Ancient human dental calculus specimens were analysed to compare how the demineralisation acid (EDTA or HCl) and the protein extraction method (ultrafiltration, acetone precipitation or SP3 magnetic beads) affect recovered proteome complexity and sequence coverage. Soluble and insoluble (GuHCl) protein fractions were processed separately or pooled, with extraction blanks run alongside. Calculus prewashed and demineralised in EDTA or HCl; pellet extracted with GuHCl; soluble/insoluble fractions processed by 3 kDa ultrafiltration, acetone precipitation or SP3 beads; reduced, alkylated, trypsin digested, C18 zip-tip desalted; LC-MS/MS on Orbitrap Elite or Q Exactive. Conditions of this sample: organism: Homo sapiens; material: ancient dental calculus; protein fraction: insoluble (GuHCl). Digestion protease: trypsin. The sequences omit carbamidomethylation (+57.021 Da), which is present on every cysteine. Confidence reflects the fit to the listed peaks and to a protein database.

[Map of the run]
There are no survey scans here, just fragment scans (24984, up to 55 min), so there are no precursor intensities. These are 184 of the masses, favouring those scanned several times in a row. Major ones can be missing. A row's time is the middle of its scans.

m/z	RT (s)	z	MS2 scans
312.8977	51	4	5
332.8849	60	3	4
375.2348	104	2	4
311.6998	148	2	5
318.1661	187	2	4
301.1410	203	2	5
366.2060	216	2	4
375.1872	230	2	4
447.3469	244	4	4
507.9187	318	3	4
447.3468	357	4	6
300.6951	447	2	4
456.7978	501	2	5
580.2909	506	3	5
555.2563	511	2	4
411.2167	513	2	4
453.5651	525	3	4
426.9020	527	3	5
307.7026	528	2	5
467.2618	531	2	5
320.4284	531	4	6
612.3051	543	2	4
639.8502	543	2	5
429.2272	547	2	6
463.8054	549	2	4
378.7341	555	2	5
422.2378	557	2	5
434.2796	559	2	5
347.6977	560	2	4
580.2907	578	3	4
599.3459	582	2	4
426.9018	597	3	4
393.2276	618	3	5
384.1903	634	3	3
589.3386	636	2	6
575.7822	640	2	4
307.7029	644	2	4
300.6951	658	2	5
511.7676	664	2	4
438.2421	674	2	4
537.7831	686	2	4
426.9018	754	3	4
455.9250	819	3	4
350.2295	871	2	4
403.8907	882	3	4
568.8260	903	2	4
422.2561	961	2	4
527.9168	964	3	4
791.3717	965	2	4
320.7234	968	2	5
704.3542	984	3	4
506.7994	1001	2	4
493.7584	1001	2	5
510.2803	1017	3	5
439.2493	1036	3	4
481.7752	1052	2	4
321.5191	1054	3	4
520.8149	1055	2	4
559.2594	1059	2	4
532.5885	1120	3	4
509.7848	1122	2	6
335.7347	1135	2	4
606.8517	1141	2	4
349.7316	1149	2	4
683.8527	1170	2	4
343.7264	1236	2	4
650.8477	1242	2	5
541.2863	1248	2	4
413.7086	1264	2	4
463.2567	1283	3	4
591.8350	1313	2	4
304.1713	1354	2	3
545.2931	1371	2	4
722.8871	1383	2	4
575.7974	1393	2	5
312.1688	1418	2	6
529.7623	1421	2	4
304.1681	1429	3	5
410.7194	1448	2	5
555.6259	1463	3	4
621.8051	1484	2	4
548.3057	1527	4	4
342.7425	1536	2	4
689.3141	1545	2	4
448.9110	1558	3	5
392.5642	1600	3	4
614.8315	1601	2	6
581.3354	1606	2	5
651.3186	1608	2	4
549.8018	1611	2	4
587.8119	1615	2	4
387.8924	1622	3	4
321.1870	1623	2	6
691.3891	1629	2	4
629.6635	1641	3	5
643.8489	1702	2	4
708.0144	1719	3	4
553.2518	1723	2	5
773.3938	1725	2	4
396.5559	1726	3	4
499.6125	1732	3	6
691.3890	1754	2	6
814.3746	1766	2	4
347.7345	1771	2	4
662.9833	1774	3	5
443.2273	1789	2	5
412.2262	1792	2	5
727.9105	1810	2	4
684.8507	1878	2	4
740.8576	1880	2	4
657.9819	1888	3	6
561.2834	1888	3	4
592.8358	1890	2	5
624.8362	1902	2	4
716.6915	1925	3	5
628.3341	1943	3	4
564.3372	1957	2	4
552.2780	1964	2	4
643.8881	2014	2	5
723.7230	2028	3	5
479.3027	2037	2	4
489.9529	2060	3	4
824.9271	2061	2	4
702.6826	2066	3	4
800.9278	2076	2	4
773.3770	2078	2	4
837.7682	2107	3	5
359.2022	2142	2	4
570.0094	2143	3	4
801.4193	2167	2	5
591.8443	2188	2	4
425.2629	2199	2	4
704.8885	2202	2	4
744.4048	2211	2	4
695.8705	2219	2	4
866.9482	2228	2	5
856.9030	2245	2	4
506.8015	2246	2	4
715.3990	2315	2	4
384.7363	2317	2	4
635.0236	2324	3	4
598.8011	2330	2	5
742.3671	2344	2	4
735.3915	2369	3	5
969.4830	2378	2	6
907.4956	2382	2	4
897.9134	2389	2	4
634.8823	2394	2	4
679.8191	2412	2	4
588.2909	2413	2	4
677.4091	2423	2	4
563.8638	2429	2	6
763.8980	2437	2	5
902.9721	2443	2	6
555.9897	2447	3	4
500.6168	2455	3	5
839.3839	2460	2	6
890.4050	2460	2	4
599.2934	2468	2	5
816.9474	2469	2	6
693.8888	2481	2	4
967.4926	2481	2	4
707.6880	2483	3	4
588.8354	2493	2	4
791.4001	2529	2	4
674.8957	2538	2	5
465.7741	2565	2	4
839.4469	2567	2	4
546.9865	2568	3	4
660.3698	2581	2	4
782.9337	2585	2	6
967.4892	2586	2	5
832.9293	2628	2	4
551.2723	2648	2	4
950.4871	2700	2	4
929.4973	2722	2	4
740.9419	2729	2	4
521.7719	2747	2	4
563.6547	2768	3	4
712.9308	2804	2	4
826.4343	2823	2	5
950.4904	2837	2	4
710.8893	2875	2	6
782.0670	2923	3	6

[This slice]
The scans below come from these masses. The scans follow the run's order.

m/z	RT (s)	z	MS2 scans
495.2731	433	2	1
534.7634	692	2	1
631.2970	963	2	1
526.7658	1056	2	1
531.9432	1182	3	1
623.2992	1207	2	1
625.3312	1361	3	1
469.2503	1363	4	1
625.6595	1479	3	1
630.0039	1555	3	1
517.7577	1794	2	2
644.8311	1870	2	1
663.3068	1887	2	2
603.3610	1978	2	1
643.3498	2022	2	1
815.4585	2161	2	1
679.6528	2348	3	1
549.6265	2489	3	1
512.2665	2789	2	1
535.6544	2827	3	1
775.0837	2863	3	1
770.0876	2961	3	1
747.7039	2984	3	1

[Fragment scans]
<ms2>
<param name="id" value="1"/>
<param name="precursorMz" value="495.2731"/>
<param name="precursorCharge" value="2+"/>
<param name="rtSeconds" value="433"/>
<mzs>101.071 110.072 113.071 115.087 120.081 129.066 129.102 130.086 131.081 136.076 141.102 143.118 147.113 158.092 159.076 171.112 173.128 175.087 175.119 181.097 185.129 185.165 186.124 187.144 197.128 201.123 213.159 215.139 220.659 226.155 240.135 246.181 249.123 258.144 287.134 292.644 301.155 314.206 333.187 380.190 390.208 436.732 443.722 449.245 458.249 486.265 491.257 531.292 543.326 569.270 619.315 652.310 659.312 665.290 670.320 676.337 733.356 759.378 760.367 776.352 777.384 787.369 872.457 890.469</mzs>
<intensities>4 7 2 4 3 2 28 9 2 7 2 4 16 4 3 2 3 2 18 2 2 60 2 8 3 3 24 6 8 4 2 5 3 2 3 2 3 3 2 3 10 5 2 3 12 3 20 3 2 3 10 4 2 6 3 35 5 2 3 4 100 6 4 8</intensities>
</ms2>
Match: VITGQTGSAR 99%
Ion assignments:
175.119,y1
333.187,y3
390.208,y4
491.257,y5
619.315,y6
676.337,y7
777.384,y8
890.469,y9
213.159,b2
314.206,b3
158.092,y1-NH3
301.155,y6-H2O++
659.312,y7-NH3
759.378,y8-H2O
380.190,y8-H2O++
872.457,y9-H2O
436.732,y9-H2O++
185.165,a2
486.265,precursor-H2O++
131.081,internal TG-CO
159.076,internal TG
187.144,internal IT-CO
197.128,internal IT-H2O
215.139,internal IT
287.134,internal TGQ
101.071,immonium Q

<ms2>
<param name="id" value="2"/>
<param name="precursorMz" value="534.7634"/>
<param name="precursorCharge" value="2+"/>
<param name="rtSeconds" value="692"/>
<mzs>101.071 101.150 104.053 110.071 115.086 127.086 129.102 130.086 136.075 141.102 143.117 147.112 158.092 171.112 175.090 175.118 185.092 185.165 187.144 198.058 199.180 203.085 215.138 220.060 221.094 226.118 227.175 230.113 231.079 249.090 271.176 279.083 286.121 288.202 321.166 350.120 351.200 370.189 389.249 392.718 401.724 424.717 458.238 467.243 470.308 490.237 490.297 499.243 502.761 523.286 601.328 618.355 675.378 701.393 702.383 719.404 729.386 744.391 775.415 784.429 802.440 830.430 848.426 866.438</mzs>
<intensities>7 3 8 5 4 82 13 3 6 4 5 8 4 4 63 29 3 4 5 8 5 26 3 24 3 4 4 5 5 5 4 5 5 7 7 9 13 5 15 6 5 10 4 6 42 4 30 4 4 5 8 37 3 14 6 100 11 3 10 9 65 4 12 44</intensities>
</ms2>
Match: AMM(+15.99)TQTTLR 99%
Ion assignments:
175.118,y1
288.202,y2
389.249,y3
490.297,y4
618.355,y5
719.404,y6
866.438,y7
499.243,y8++
203.085,b2
350.120,b3
158.092,y1-NH3
271.176,y2-NH3
601.328,y5-NH3
701.393,y6-H2O
702.383,y6-NH3
351.200,y6-H2O++
802.440,y7-CH4SO
848.426,y7-H2O
424.717,y7-H2O++
467.243,y8-CH4SO++
490.237,y8-H2O++
286.121,b3-CH4SO
175.090,a2
502.761,precursor-CH4SO++
187.144,internal TL-CO
215.138,internal TL
221.094,internal M(+15.99)T-CO
230.113,internal TQ
231.079,internal M(+15.99)T-H2O
249.090,internal M(+15.99)T
279.083,internal MM(+15.99)
101.071,immonium Q
104.053,immonium M

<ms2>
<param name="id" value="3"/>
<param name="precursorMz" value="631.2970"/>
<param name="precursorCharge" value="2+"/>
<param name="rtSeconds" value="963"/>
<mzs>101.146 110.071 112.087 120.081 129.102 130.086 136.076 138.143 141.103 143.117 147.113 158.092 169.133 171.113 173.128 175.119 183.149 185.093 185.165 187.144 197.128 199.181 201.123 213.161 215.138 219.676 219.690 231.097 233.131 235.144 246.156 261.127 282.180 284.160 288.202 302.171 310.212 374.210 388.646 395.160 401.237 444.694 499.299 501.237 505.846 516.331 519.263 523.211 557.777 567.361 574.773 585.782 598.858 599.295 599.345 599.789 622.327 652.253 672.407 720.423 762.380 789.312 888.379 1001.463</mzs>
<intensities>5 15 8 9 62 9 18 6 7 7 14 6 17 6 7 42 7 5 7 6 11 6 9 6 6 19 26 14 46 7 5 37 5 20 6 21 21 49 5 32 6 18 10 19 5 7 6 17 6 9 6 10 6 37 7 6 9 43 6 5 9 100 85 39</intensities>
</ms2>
Match: M(+15.99)LIVHECMGR 99%
Ion assignments:
175.119,y1
523.211,y4
652.253,y5
789.312,y6
395.160,y6++
888.379,y7
444.694,y7++
1001.463,y8
501.237,y8++
557.777,y9++
261.127,b2
374.210,b3
158.092,y1-NH3
197.128,b2-CH4SO
310.212,b3-CH4SO
233.131,a2
599.295,precursor-CH4SO++
185.165,internal IV-CO
213.161,internal IV
110.071,immonium H
112.087,immonium R-NH3

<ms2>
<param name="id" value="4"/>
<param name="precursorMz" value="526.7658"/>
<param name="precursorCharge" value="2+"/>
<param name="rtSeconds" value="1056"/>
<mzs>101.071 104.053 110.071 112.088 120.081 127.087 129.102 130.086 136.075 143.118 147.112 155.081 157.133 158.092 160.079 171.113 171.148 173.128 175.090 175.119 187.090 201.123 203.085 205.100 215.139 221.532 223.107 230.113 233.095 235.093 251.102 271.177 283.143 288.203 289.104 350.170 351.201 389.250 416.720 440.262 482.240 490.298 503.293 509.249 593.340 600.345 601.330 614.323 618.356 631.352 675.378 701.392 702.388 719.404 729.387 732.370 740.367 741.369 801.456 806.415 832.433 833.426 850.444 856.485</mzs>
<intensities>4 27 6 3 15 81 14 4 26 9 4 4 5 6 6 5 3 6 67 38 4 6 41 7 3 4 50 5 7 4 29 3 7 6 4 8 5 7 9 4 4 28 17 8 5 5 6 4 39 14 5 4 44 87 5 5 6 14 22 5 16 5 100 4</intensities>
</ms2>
Against scan 2, the neutral mass is about 16.00 Da lighter. Shared peaks include scan 2's b2, y1, y2, y3, y4, y5 and y6. Moved by the same mass: scan 2's y7 to 850.444.
Match: AMMTQTTLR 99%
Ion assignments:
175.119,y1
288.203,y2
389.250,y3
490.298,y4
618.356,y5
719.404,y6
850.444,y7
203.085,b2
158.092,y1-NH3
271.177,y2-NH3
600.345,y5-H2O
601.330,y5-NH3
701.392,y6-H2O
351.201,y6-H2O++
832.433,y7-H2O
416.720,y7-H2O++
482.240,y8-H2O++
175.090,a2
205.100,internal MT-CO
215.139,internal TL
230.113,internal TQ
233.095,internal MT
101.071,immonium Q
104.053,immonium M
112.088,immonium R-NH3

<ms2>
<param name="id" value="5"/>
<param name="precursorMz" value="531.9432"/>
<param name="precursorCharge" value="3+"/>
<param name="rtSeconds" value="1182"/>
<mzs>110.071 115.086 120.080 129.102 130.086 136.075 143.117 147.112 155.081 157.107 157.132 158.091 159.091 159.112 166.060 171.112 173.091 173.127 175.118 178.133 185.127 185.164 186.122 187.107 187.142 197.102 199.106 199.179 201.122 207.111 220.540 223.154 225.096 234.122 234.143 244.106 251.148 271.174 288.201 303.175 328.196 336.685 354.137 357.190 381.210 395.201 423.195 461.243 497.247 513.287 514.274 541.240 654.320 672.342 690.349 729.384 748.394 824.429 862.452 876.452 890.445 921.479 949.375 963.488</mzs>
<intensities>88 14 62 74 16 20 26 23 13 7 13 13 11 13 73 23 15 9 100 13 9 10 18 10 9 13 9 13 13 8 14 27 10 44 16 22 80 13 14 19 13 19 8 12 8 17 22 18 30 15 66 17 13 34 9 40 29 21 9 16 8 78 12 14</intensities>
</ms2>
Match: IHPTSHPGIICFSK 99%
Ion assignments:
147.112,y1
234.143,y2
381.210,y3
541.240,y4
654.320,y5
824.429,y7
921.479,y8
461.243,y8++
672.342,y12++
251.148,b2
129.102,y1-H2O
130.086,y1-NH3
223.154,a2
423.195,internal HPTS
110.071,immonium H
120.080,immonium F

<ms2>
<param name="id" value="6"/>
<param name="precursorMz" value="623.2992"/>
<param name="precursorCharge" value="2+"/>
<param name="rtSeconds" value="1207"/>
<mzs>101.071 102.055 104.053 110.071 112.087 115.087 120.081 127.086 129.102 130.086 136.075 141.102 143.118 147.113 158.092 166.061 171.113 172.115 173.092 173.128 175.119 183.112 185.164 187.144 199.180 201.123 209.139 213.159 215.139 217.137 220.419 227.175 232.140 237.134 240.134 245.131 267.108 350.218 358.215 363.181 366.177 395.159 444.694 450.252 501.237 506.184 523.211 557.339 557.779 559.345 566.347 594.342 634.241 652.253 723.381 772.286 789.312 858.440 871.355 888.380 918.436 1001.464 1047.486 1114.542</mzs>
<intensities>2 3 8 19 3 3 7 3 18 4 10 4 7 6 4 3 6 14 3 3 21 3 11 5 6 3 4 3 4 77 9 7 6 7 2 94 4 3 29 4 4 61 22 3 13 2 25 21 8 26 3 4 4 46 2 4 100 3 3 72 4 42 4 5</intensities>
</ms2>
Relative to scan 3, the neutral mass is about 16.00 Da lighter. The peaks in common include scan 3's y5, y6, y6++, y7, y7++, y8, y8++ and y9++. Moved by the same mass: that scan's b2 to 245.131, b3 to 358.215.
Match: MLIVHECMGR 99%
Ion assignments:
175.119,y1
232.140,y2
363.181,y3
523.211,y4
652.253,y5
789.312,y6
395.159,y6++
888.380,y7
444.694,y7++
1001.464,y8
501.237,y8++
1114.542,y9
557.779,y9++
245.131,b2
358.215,b3
594.342,b5
723.381,b6
158.092,y1-NH3
506.184,y4-NH3
634.241,y5-H2O
772.286,y6-NH3
871.355,y7-NH3
217.137,a2
566.347,a5
185.164,internal IV-CO
199.180,internal LI-CO
209.139,internal VH-CO
213.159,internal IV
227.175,internal LI
237.134,internal VH
267.108,internal HE
350.218,internal IVH
366.177,internal VHE
102.055,immonium E
104.053,immonium M
110.071,immonium H
112.087,immonium R-NH3

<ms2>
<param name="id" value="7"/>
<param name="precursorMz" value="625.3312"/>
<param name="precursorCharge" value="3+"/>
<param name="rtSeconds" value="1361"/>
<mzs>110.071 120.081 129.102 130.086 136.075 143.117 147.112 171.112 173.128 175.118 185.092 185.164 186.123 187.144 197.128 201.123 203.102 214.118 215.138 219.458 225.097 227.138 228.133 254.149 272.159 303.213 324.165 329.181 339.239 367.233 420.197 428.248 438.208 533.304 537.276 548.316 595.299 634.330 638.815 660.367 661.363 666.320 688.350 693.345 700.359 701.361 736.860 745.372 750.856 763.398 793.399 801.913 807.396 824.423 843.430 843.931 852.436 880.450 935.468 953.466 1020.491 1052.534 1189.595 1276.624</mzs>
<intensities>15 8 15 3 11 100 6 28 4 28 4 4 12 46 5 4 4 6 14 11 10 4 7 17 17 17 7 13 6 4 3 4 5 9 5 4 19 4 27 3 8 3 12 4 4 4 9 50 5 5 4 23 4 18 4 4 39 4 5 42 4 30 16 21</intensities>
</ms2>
Match: GITINVSHVEYQTEKR 99%
Ion assignments:
175.118,y1
303.213,y2
533.304,y4
661.363,y5
824.423,y6
953.466,y7
1052.534,y8
1189.595,y9
595.299,y9++
1276.624,y10
638.815,y10++
688.350,y11++
745.372,y12++
801.913,y13++
852.436,y14++
171.112,b2
272.159,b3
807.396,y6-NH3
736.860,y12-NH3++
793.399,y13-NH3++
843.430,y14-H2O++
843.931,y14-NH3++
254.149,b3-H2O
367.233,b4-H2O
143.117,a2
186.123,internal NV-CO
187.144,internal IT-CO
197.128,internal IT-H2O
214.118,internal NV
215.138,internal IT
225.097,internal SH
228.133,internal IN
324.165,internal VSH
329.181,internal TIN
428.248,internal TINV
438.208,internal NVSH
110.071,immonium H
136.075,immonium Y

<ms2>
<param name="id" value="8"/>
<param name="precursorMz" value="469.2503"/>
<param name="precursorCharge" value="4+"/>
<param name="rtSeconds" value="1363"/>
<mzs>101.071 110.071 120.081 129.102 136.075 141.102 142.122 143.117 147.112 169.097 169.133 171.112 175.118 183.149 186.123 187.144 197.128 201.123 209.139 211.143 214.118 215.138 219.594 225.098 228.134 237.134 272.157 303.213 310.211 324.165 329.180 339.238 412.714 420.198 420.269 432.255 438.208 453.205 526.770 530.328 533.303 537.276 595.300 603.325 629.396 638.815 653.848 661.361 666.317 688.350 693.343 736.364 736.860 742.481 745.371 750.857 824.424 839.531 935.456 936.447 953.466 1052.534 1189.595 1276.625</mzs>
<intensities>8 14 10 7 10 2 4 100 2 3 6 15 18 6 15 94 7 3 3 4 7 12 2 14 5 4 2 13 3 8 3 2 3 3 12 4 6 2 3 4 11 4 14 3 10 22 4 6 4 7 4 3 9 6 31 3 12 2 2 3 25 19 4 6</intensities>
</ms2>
The same neutral mass as scan 7, in a different charge state and at about the same time. Recurring here: scan 7's y7, y8, y9, y9++, y10, y10++, y11++ and y12++.
Match: GITINVSHVEYQTEKR 99%
Ion assignments:
175.118,y1
303.213,y2
432.255,y3
533.303,y4
661.361,y5
824.424,y6
412.714,y6++
953.466,y7
1052.534,y8
526.770,y8++
1189.595,y9
595.300,y9++
1276.625,y10
638.815,y10++
688.350,y11++
745.371,y12++
171.112,b2
272.157,b3
935.456,y7-H2O
936.447,y7-NH3
736.364,y12-H2O++
736.860,y12-NH3++
143.117,a2
186.123,internal NV-CO
187.144,internal IT-CO
197.128,internal IT-H2O
209.139,internal HV-CO
214.118,internal NV
215.138,internal IT
225.098,internal SH
228.134,internal IN
237.134,internal HV
324.165,internal VSH
329.180,internal TIN
438.208,internal NVSH
453.205,internal SHVE
101.071,immonium Q
110.071,immonium H
136.075,immonium Y

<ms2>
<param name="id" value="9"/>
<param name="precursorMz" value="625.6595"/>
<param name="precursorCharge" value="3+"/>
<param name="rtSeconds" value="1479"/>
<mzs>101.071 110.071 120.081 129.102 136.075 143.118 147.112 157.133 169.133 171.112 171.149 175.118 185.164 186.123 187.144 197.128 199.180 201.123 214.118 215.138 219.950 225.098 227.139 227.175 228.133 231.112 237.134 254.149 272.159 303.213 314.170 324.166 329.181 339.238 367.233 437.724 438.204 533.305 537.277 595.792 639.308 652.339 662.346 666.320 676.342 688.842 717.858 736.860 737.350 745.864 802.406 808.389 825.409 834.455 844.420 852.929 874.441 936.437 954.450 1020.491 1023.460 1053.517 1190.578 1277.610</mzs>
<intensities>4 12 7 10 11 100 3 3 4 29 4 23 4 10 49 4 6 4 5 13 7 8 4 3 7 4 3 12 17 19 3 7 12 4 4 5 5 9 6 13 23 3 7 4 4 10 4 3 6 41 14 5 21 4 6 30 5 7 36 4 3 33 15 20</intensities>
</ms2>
Compared with scan 8, the neutral mass is about 0.98 Da heavier. Shared peaks include that scan's b2, b3, y1, y2 and y4. Shifted by that mass: that scan's y5 to 662.346, y6 to 825.409, y7 to 954.450, y8 to 1053.517, y9 to 1190.578.
Match: GITINVSHVEYQ(+0.98)TEKR 99%
Ion assignments:
175.118,y1
303.213,y2
533.305,y4
662.346,y5
825.409,y6
954.450,y7
1053.517,y8
1190.578,y9
595.792,y9++
1277.610,y10
639.308,y10++
688.842,y11++
745.864,y12++
802.406,y13++
852.929,y14++
171.112,b2
272.159,b3
808.389,y6-NH3
936.437,y7-H2O
736.860,y12-H2O++
737.350,y12-NH3++
844.420,y14-NH3++
254.149,b3-H2O
367.233,b4-H2O
143.118,a2
186.123,internal NV-CO
187.144,internal IT-CO
197.128,internal IT-H2O
214.118,internal NV
215.138,internal IT
225.098,internal SH
228.133,internal IN
237.134,internal HV
324.166,internal VSH
329.181,internal TIN
110.071,immonium H
136.075,immonium Y

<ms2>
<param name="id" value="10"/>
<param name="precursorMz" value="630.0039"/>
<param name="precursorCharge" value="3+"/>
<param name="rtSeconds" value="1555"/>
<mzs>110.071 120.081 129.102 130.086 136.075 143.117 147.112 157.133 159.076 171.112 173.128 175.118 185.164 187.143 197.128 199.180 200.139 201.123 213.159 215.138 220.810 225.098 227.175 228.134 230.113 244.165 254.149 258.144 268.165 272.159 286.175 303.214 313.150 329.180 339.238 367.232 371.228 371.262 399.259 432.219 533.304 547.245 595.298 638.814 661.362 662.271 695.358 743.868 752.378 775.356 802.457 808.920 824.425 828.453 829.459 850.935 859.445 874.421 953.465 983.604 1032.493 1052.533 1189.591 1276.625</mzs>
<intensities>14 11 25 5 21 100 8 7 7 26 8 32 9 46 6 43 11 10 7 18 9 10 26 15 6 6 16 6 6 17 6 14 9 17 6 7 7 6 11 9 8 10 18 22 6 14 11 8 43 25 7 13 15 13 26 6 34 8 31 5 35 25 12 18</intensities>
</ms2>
Match: unidentified

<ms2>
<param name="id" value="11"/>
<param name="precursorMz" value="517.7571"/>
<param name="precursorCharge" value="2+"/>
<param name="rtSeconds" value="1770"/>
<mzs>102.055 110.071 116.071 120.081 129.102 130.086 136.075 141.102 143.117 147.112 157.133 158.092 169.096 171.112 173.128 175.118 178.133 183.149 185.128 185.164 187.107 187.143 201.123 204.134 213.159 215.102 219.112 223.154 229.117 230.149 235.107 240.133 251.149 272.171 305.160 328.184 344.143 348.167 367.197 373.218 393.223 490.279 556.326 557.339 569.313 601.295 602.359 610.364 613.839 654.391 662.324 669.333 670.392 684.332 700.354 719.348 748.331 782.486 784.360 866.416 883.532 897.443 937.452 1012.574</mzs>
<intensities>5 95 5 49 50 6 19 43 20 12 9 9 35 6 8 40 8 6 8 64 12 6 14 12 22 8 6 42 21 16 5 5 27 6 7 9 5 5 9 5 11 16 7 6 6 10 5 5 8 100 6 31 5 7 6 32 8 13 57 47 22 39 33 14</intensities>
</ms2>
Match: HLDFEAFR 98%
Ion assignments:
175.118,y1
393.223,y3
669.333,y5
784.360,y6
897.443,y7
251.149,b2
158.092,y1-NH3
305.160,y2-NH3
348.167,b3-H2O
223.154,a2
102.055,immonium E
110.071,immonium H
120.081,immonium F

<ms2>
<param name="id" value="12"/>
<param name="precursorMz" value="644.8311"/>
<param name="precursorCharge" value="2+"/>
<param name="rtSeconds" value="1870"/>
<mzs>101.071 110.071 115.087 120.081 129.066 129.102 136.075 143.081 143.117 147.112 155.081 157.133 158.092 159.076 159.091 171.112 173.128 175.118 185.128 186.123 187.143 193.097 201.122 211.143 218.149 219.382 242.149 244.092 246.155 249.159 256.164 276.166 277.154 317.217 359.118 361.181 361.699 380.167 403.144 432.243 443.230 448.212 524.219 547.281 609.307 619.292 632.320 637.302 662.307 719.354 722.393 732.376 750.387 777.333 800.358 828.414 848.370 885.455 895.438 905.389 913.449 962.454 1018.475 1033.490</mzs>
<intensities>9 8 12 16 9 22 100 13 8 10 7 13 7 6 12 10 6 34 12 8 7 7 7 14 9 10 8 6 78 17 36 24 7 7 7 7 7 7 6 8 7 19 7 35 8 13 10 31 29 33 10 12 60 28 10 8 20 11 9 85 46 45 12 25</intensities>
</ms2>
Match: AALAGWSAEDVAK 99%
Ion assignments:
147.112,y1
218.149,y2
317.217,y3
432.243,y4
632.320,y6
719.354,y7
962.454,y9
1033.490,y10
609.307,y12++
143.081,b2
256.164,b3
129.102,y1-H2O
201.122,y2-NH3
115.087,a2
242.149,internal LAG
403.144,internal SAED
159.091,immonium W

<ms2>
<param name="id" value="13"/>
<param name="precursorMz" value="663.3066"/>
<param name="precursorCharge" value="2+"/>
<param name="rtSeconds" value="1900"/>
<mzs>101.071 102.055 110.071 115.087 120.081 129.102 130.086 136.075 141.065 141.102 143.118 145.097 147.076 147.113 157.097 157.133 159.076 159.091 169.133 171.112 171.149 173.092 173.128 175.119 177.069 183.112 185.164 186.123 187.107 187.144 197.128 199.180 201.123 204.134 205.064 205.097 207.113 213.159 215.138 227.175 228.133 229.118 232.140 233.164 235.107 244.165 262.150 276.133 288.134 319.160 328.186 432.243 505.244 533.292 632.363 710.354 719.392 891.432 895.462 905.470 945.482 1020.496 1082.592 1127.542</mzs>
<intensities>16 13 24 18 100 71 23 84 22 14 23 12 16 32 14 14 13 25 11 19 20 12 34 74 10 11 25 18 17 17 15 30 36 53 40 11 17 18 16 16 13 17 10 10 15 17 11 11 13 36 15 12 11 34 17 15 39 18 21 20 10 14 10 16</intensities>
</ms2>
Match: M(+15.99)GTDWSVTIDGK 99%
Ion assignments:
147.113,y1
204.134,y2
319.160,y3
432.243,y4
533.292,y5
632.363,y6
719.392,y7
905.470,y8
1020.496,y9
205.064,b2
129.102,y1-H2O
130.086,y1-NH3
186.123,y2-H2O
187.107,y2-NH3
141.065,b2-CH4SO
177.069,a2
159.091,immonium W

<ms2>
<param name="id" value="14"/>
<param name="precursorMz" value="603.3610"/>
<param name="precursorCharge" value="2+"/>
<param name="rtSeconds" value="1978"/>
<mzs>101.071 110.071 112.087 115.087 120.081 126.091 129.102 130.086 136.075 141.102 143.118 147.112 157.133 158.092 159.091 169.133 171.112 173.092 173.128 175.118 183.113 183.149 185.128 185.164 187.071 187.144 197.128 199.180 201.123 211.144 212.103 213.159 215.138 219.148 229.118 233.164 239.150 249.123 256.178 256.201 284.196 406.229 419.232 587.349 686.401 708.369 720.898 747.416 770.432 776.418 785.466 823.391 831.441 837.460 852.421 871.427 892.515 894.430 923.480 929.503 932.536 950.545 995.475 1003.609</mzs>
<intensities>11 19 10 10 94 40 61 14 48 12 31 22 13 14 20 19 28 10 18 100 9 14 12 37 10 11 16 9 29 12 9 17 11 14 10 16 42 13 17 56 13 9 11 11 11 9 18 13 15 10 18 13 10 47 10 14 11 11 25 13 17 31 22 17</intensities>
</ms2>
Match: VRIPGYVFVR 99%
Ion assignments:
175.118,y1
837.460,y7
419.232,y7++
950.545,y8
256.178,b2
686.401,b6
785.466,b7
932.536,b8
158.092,y1-NH3
239.150,b2-NH3
112.087,immonium R-NH3
120.081,immonium F
136.075,immonium Y

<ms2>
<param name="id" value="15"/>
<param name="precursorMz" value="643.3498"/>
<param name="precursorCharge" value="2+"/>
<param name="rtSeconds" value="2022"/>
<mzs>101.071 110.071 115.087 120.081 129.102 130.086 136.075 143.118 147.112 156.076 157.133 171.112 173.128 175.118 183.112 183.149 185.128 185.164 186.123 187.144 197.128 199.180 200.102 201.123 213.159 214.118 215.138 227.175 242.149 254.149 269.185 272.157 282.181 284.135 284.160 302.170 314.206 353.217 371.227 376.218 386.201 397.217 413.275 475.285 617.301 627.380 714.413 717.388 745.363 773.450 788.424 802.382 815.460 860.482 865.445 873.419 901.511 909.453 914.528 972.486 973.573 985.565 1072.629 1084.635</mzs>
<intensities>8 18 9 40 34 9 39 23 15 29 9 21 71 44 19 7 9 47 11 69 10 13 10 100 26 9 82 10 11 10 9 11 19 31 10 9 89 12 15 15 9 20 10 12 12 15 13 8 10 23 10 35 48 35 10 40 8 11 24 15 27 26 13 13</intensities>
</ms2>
Match: SILVAGGAGYIGAH 99%
Ion assignments:
156.076,y1
284.135,y3
397.217,y4
617.301,y6
745.363,y8
802.382,y9
873.419,y10
972.486,y11
201.123,b2
314.206,b3
413.275,b4
183.112,b2-H2O
173.128,a2
242.149,internal IGA
110.071,immonium H
136.075,immonium Y

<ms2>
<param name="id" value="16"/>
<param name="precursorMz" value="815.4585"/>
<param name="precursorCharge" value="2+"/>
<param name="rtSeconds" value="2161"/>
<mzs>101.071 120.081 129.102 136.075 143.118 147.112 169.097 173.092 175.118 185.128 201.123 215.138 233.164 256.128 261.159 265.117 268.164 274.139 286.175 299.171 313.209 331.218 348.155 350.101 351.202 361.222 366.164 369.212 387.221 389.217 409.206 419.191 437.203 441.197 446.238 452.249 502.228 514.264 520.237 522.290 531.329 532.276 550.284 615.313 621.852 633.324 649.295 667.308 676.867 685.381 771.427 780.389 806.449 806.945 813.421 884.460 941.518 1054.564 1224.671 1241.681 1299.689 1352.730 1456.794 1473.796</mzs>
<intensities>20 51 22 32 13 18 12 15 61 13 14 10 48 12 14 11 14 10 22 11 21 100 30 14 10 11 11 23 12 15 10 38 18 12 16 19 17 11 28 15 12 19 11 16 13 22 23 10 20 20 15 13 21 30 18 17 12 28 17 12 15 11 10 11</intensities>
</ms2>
Match: FIQGLGLAGVEVDRR 90%
Ion assignments:
175.118,y1
331.218,y2
1241.681,y12
685.381,y13++
261.159,b2
389.217,b3
446.238,b4
1299.689,b13
313.209,y2-H2O
813.421,y7-NH3
884.460,y8-NH3
1054.564,y10-NH3
1224.671,y12-NH3
1352.730,y13-NH3
676.867,y13-NH3++
233.164,a2
361.222,a3
806.449,precursor-H2O++
806.945,precursor-NH3++
185.128,internal LA
299.171,internal IQG
101.071,immonium Q
120.081,immonium F

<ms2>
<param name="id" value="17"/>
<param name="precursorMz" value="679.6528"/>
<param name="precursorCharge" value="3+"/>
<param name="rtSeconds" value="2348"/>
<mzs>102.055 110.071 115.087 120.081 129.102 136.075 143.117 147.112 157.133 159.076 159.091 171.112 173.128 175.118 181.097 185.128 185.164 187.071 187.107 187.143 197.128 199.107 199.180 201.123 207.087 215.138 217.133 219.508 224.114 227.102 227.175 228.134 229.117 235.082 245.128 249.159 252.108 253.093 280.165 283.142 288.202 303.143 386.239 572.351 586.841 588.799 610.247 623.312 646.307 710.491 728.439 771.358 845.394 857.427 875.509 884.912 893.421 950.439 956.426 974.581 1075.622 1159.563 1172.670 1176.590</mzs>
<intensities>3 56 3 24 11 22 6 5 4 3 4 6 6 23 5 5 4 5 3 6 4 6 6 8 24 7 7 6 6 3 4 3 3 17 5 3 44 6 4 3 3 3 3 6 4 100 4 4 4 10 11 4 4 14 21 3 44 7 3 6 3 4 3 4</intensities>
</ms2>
Match: HNPFYSN(+0.98)YRPQFYFR 99%
Ion assignments:
175.118,y1
857.427,y6
1176.590,y8
588.799,y8++
646.307,y9++
771.358,y11++
893.421,y13++
950.439,y14++
252.108,b2
1159.563,y8-NH3
884.912,y13-NH3++
235.082,b2-NH3
224.114,a2
217.133,internal PF-CO
245.128,internal PF
610.247,internal PFYSN(+0.98)
110.071,immonium H
120.081,immonium F
136.075,immonium Y

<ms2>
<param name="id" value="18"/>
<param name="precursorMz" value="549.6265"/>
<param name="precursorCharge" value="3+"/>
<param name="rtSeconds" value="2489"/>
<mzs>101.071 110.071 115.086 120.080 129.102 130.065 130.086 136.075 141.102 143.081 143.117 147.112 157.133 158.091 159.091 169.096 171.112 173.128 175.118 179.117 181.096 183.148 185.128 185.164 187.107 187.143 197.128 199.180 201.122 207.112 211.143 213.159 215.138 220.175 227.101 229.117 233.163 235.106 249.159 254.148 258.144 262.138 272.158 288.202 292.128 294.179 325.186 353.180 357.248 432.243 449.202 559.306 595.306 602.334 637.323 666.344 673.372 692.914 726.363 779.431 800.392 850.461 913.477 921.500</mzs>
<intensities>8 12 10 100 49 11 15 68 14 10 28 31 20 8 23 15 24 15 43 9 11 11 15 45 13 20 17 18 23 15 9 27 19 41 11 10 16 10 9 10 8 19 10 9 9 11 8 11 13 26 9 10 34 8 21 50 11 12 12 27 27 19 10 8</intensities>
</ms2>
Match: IVN(+0.98)EPTAAALAYGLDK 95%
Ion assignments:
147.112,y1
262.138,y2
432.243,y4
595.306,y5
666.344,y6
779.431,y7
850.461,y8
921.500,y9
213.159,b2
726.363,b7
129.102,y1-H2O
130.086,y1-NH3
185.164,a2
292.128,internal AYG
449.202,internal YGLD
136.075,immonium Y

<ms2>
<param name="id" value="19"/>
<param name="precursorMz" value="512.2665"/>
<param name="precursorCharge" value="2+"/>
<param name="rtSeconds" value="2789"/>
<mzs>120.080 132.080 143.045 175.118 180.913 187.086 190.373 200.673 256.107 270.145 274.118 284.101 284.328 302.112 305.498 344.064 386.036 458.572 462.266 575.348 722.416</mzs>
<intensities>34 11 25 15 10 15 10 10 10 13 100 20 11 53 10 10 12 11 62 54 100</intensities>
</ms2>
Match: DWFLSSLR 85%
Ion assignments:
175.118,y1
462.266,y4
575.348,y5
722.416,y6
302.112,b2
284.101,b2-H2O
274.118,a2
120.080,immonium F

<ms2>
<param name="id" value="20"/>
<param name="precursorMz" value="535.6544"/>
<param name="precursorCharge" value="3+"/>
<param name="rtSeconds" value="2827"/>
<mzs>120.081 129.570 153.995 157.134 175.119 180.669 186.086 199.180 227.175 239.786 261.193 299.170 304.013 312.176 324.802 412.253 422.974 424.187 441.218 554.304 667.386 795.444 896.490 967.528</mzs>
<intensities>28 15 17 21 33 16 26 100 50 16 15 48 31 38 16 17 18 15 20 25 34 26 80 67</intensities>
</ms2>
Match: LILANLATQLIEHR 99%
Ion assignments:
175.119,y1
312.176,y2
441.218,y3
554.304,y4
667.386,y5
795.444,y6
896.490,y7
967.528,y8
227.175,b2
199.180,a2
186.086,internal AN
299.170,internal LAN
412.253,internal ILAN

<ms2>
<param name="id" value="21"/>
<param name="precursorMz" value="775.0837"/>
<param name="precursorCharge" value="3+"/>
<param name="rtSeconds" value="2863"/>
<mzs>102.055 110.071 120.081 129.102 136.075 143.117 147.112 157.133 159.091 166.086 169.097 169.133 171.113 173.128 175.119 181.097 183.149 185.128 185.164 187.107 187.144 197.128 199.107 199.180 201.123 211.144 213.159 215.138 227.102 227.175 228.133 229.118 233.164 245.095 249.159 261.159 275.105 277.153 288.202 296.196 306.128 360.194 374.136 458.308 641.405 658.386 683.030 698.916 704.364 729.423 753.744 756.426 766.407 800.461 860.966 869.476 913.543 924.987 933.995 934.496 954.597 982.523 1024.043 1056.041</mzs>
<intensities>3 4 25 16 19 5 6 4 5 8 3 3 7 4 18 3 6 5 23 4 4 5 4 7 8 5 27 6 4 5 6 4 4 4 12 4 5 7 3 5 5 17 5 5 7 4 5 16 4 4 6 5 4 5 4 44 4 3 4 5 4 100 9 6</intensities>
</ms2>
Match: IVM(+15.99)PEPEDDRVLLAAAEVLAR 99%
Ion assignments:
175.119,y1
458.308,y4
658.386,y6
729.423,y7
800.461,y8
913.543,y9
641.405,y12++
698.916,y13++
756.426,y14++
869.476,y16++
933.995,y17++
982.523,y18++
1056.041,y19++
704.364,y19+++
213.159,b2
360.194,b3
860.966,y16-NH3++
924.987,y17-H2O++
1024.043,y19-CH4SO++
296.196,b3-CH4SO
185.164,a2
753.744,precursor-CH4SO+++
157.133,internal LA-CO
185.128,internal LA
199.107,internal PE-CO
199.180,internal LL-CO
201.123,internal EV-CO
227.102,internal PE
227.175,internal LL
229.118,internal EV
245.095,internal M(+15.99)P
374.136,internal M(+15.99)PE
102.055,immonium E
934.496,y17++ iso1

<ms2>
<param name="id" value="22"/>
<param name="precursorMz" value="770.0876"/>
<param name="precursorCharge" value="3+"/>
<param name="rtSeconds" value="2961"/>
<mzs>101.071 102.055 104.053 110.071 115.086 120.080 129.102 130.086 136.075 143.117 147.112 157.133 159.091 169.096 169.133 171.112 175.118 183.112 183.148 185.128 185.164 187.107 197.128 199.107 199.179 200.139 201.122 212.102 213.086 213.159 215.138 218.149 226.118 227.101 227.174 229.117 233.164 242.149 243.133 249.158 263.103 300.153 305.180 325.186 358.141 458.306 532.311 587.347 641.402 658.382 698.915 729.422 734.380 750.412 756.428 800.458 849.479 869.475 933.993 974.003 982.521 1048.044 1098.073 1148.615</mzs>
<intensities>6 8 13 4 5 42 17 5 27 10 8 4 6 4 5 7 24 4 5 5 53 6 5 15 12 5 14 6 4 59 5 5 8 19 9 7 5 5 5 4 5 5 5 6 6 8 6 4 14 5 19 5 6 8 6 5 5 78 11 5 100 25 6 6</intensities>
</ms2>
Match: IVMPEPEDDRVLLAAAEVLAR at M+1 99%
Ion assignments:
175.118,y1
458.306,y4
587.347,y5
658.382,y6
729.422,y7
800.458,y8
641.402,y12++
698.915,y13++
756.428,y14++
869.475,y16++
933.993,y17++
982.521,y18++
1048.044,y19++
213.159,b2
974.003,y18-NH3++
185.164,a2
157.133,internal LA-CO
185.128,internal LA
199.107,internal PE-CO
199.179,internal LL-CO
201.122,internal EV-CO
227.101,internal PE
227.174,internal LL
229.117,internal EV
300.153,internal AEV
358.141,internal MPE
102.055,immonium E
104.053,immonium M

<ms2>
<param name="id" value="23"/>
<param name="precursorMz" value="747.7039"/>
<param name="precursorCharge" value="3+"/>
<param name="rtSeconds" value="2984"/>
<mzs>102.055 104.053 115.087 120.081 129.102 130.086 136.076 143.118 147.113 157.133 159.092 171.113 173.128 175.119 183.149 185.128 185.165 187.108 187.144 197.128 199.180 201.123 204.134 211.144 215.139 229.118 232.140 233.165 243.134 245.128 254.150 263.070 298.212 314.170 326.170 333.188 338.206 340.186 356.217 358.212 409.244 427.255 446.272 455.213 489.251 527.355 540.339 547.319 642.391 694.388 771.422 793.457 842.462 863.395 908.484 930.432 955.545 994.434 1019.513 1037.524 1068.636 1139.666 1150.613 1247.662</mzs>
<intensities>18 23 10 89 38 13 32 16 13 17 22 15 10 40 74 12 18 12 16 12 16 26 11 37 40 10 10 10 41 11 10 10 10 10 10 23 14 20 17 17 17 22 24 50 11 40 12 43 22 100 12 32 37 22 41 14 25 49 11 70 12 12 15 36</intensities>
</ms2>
Match: DM(+15.99)DKPFLMPIEDVFTITGR 99%
Ion assignments:
175.119,y1
232.140,y2
333.188,y3
446.272,y4
547.319,y5
694.388,y6
793.457,y7
908.484,y8
1037.524,y9
1150.613,y10
1247.662,y11
263.070,b2
863.395,b7
994.434,b8
1019.513,y9-H2O
930.432,b8-CH4SO
183.149,internal PI-CO
187.144,internal TI-CO
197.128,internal TI-H2O
211.144,internal PI
215.139,internal TI
243.134,internal IE
245.128,internal PF
340.186,internal PIE
358.212,internal PFL
455.213,internal PIED
489.251,internal PFLM
102.055,immonium E
104.053,immonium M
120.081,immonium F

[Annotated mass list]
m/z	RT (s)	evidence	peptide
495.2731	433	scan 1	VITGQTGSAR
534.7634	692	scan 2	AMM(+15.99)TQTTLR
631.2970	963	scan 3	M(+15.99)LIVHECMGR
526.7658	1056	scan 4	AMMTQTTLR
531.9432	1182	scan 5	IHPTSHPGIICFSK
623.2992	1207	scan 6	MLIVHECMGR
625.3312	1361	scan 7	GITINVSHVEYQTEKR
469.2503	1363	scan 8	GITINVSHVEYQTEKR
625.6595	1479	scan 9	GITINVSHVEYQ(+0.98)TEKR
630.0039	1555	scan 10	unknown
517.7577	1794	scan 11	HLDFEAFR
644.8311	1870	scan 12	AALAGWSAEDVAK
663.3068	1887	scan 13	M(+15.99)GTDWSVTIDGK
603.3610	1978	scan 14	VRIPGYVFVR
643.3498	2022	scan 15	SILVAGGAGYIGAH
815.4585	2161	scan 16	FIQGLGLAGVEVDRR
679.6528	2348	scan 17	HNPFYSN(+0.98)YRPQFYFR
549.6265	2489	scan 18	IVN(+0.98)EPTAAALAYGLDK
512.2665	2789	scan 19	DWFLSSLR
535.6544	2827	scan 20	LILANLATQLIEHR
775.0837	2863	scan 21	IVM(+15.99)PEPEDDRVLLAAAEVLAR
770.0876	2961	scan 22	IVMPEPEDDRVLLAAAEVLAR at M+1
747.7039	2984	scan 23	DM(+15.99)DKPFLMPIEDVFTITGR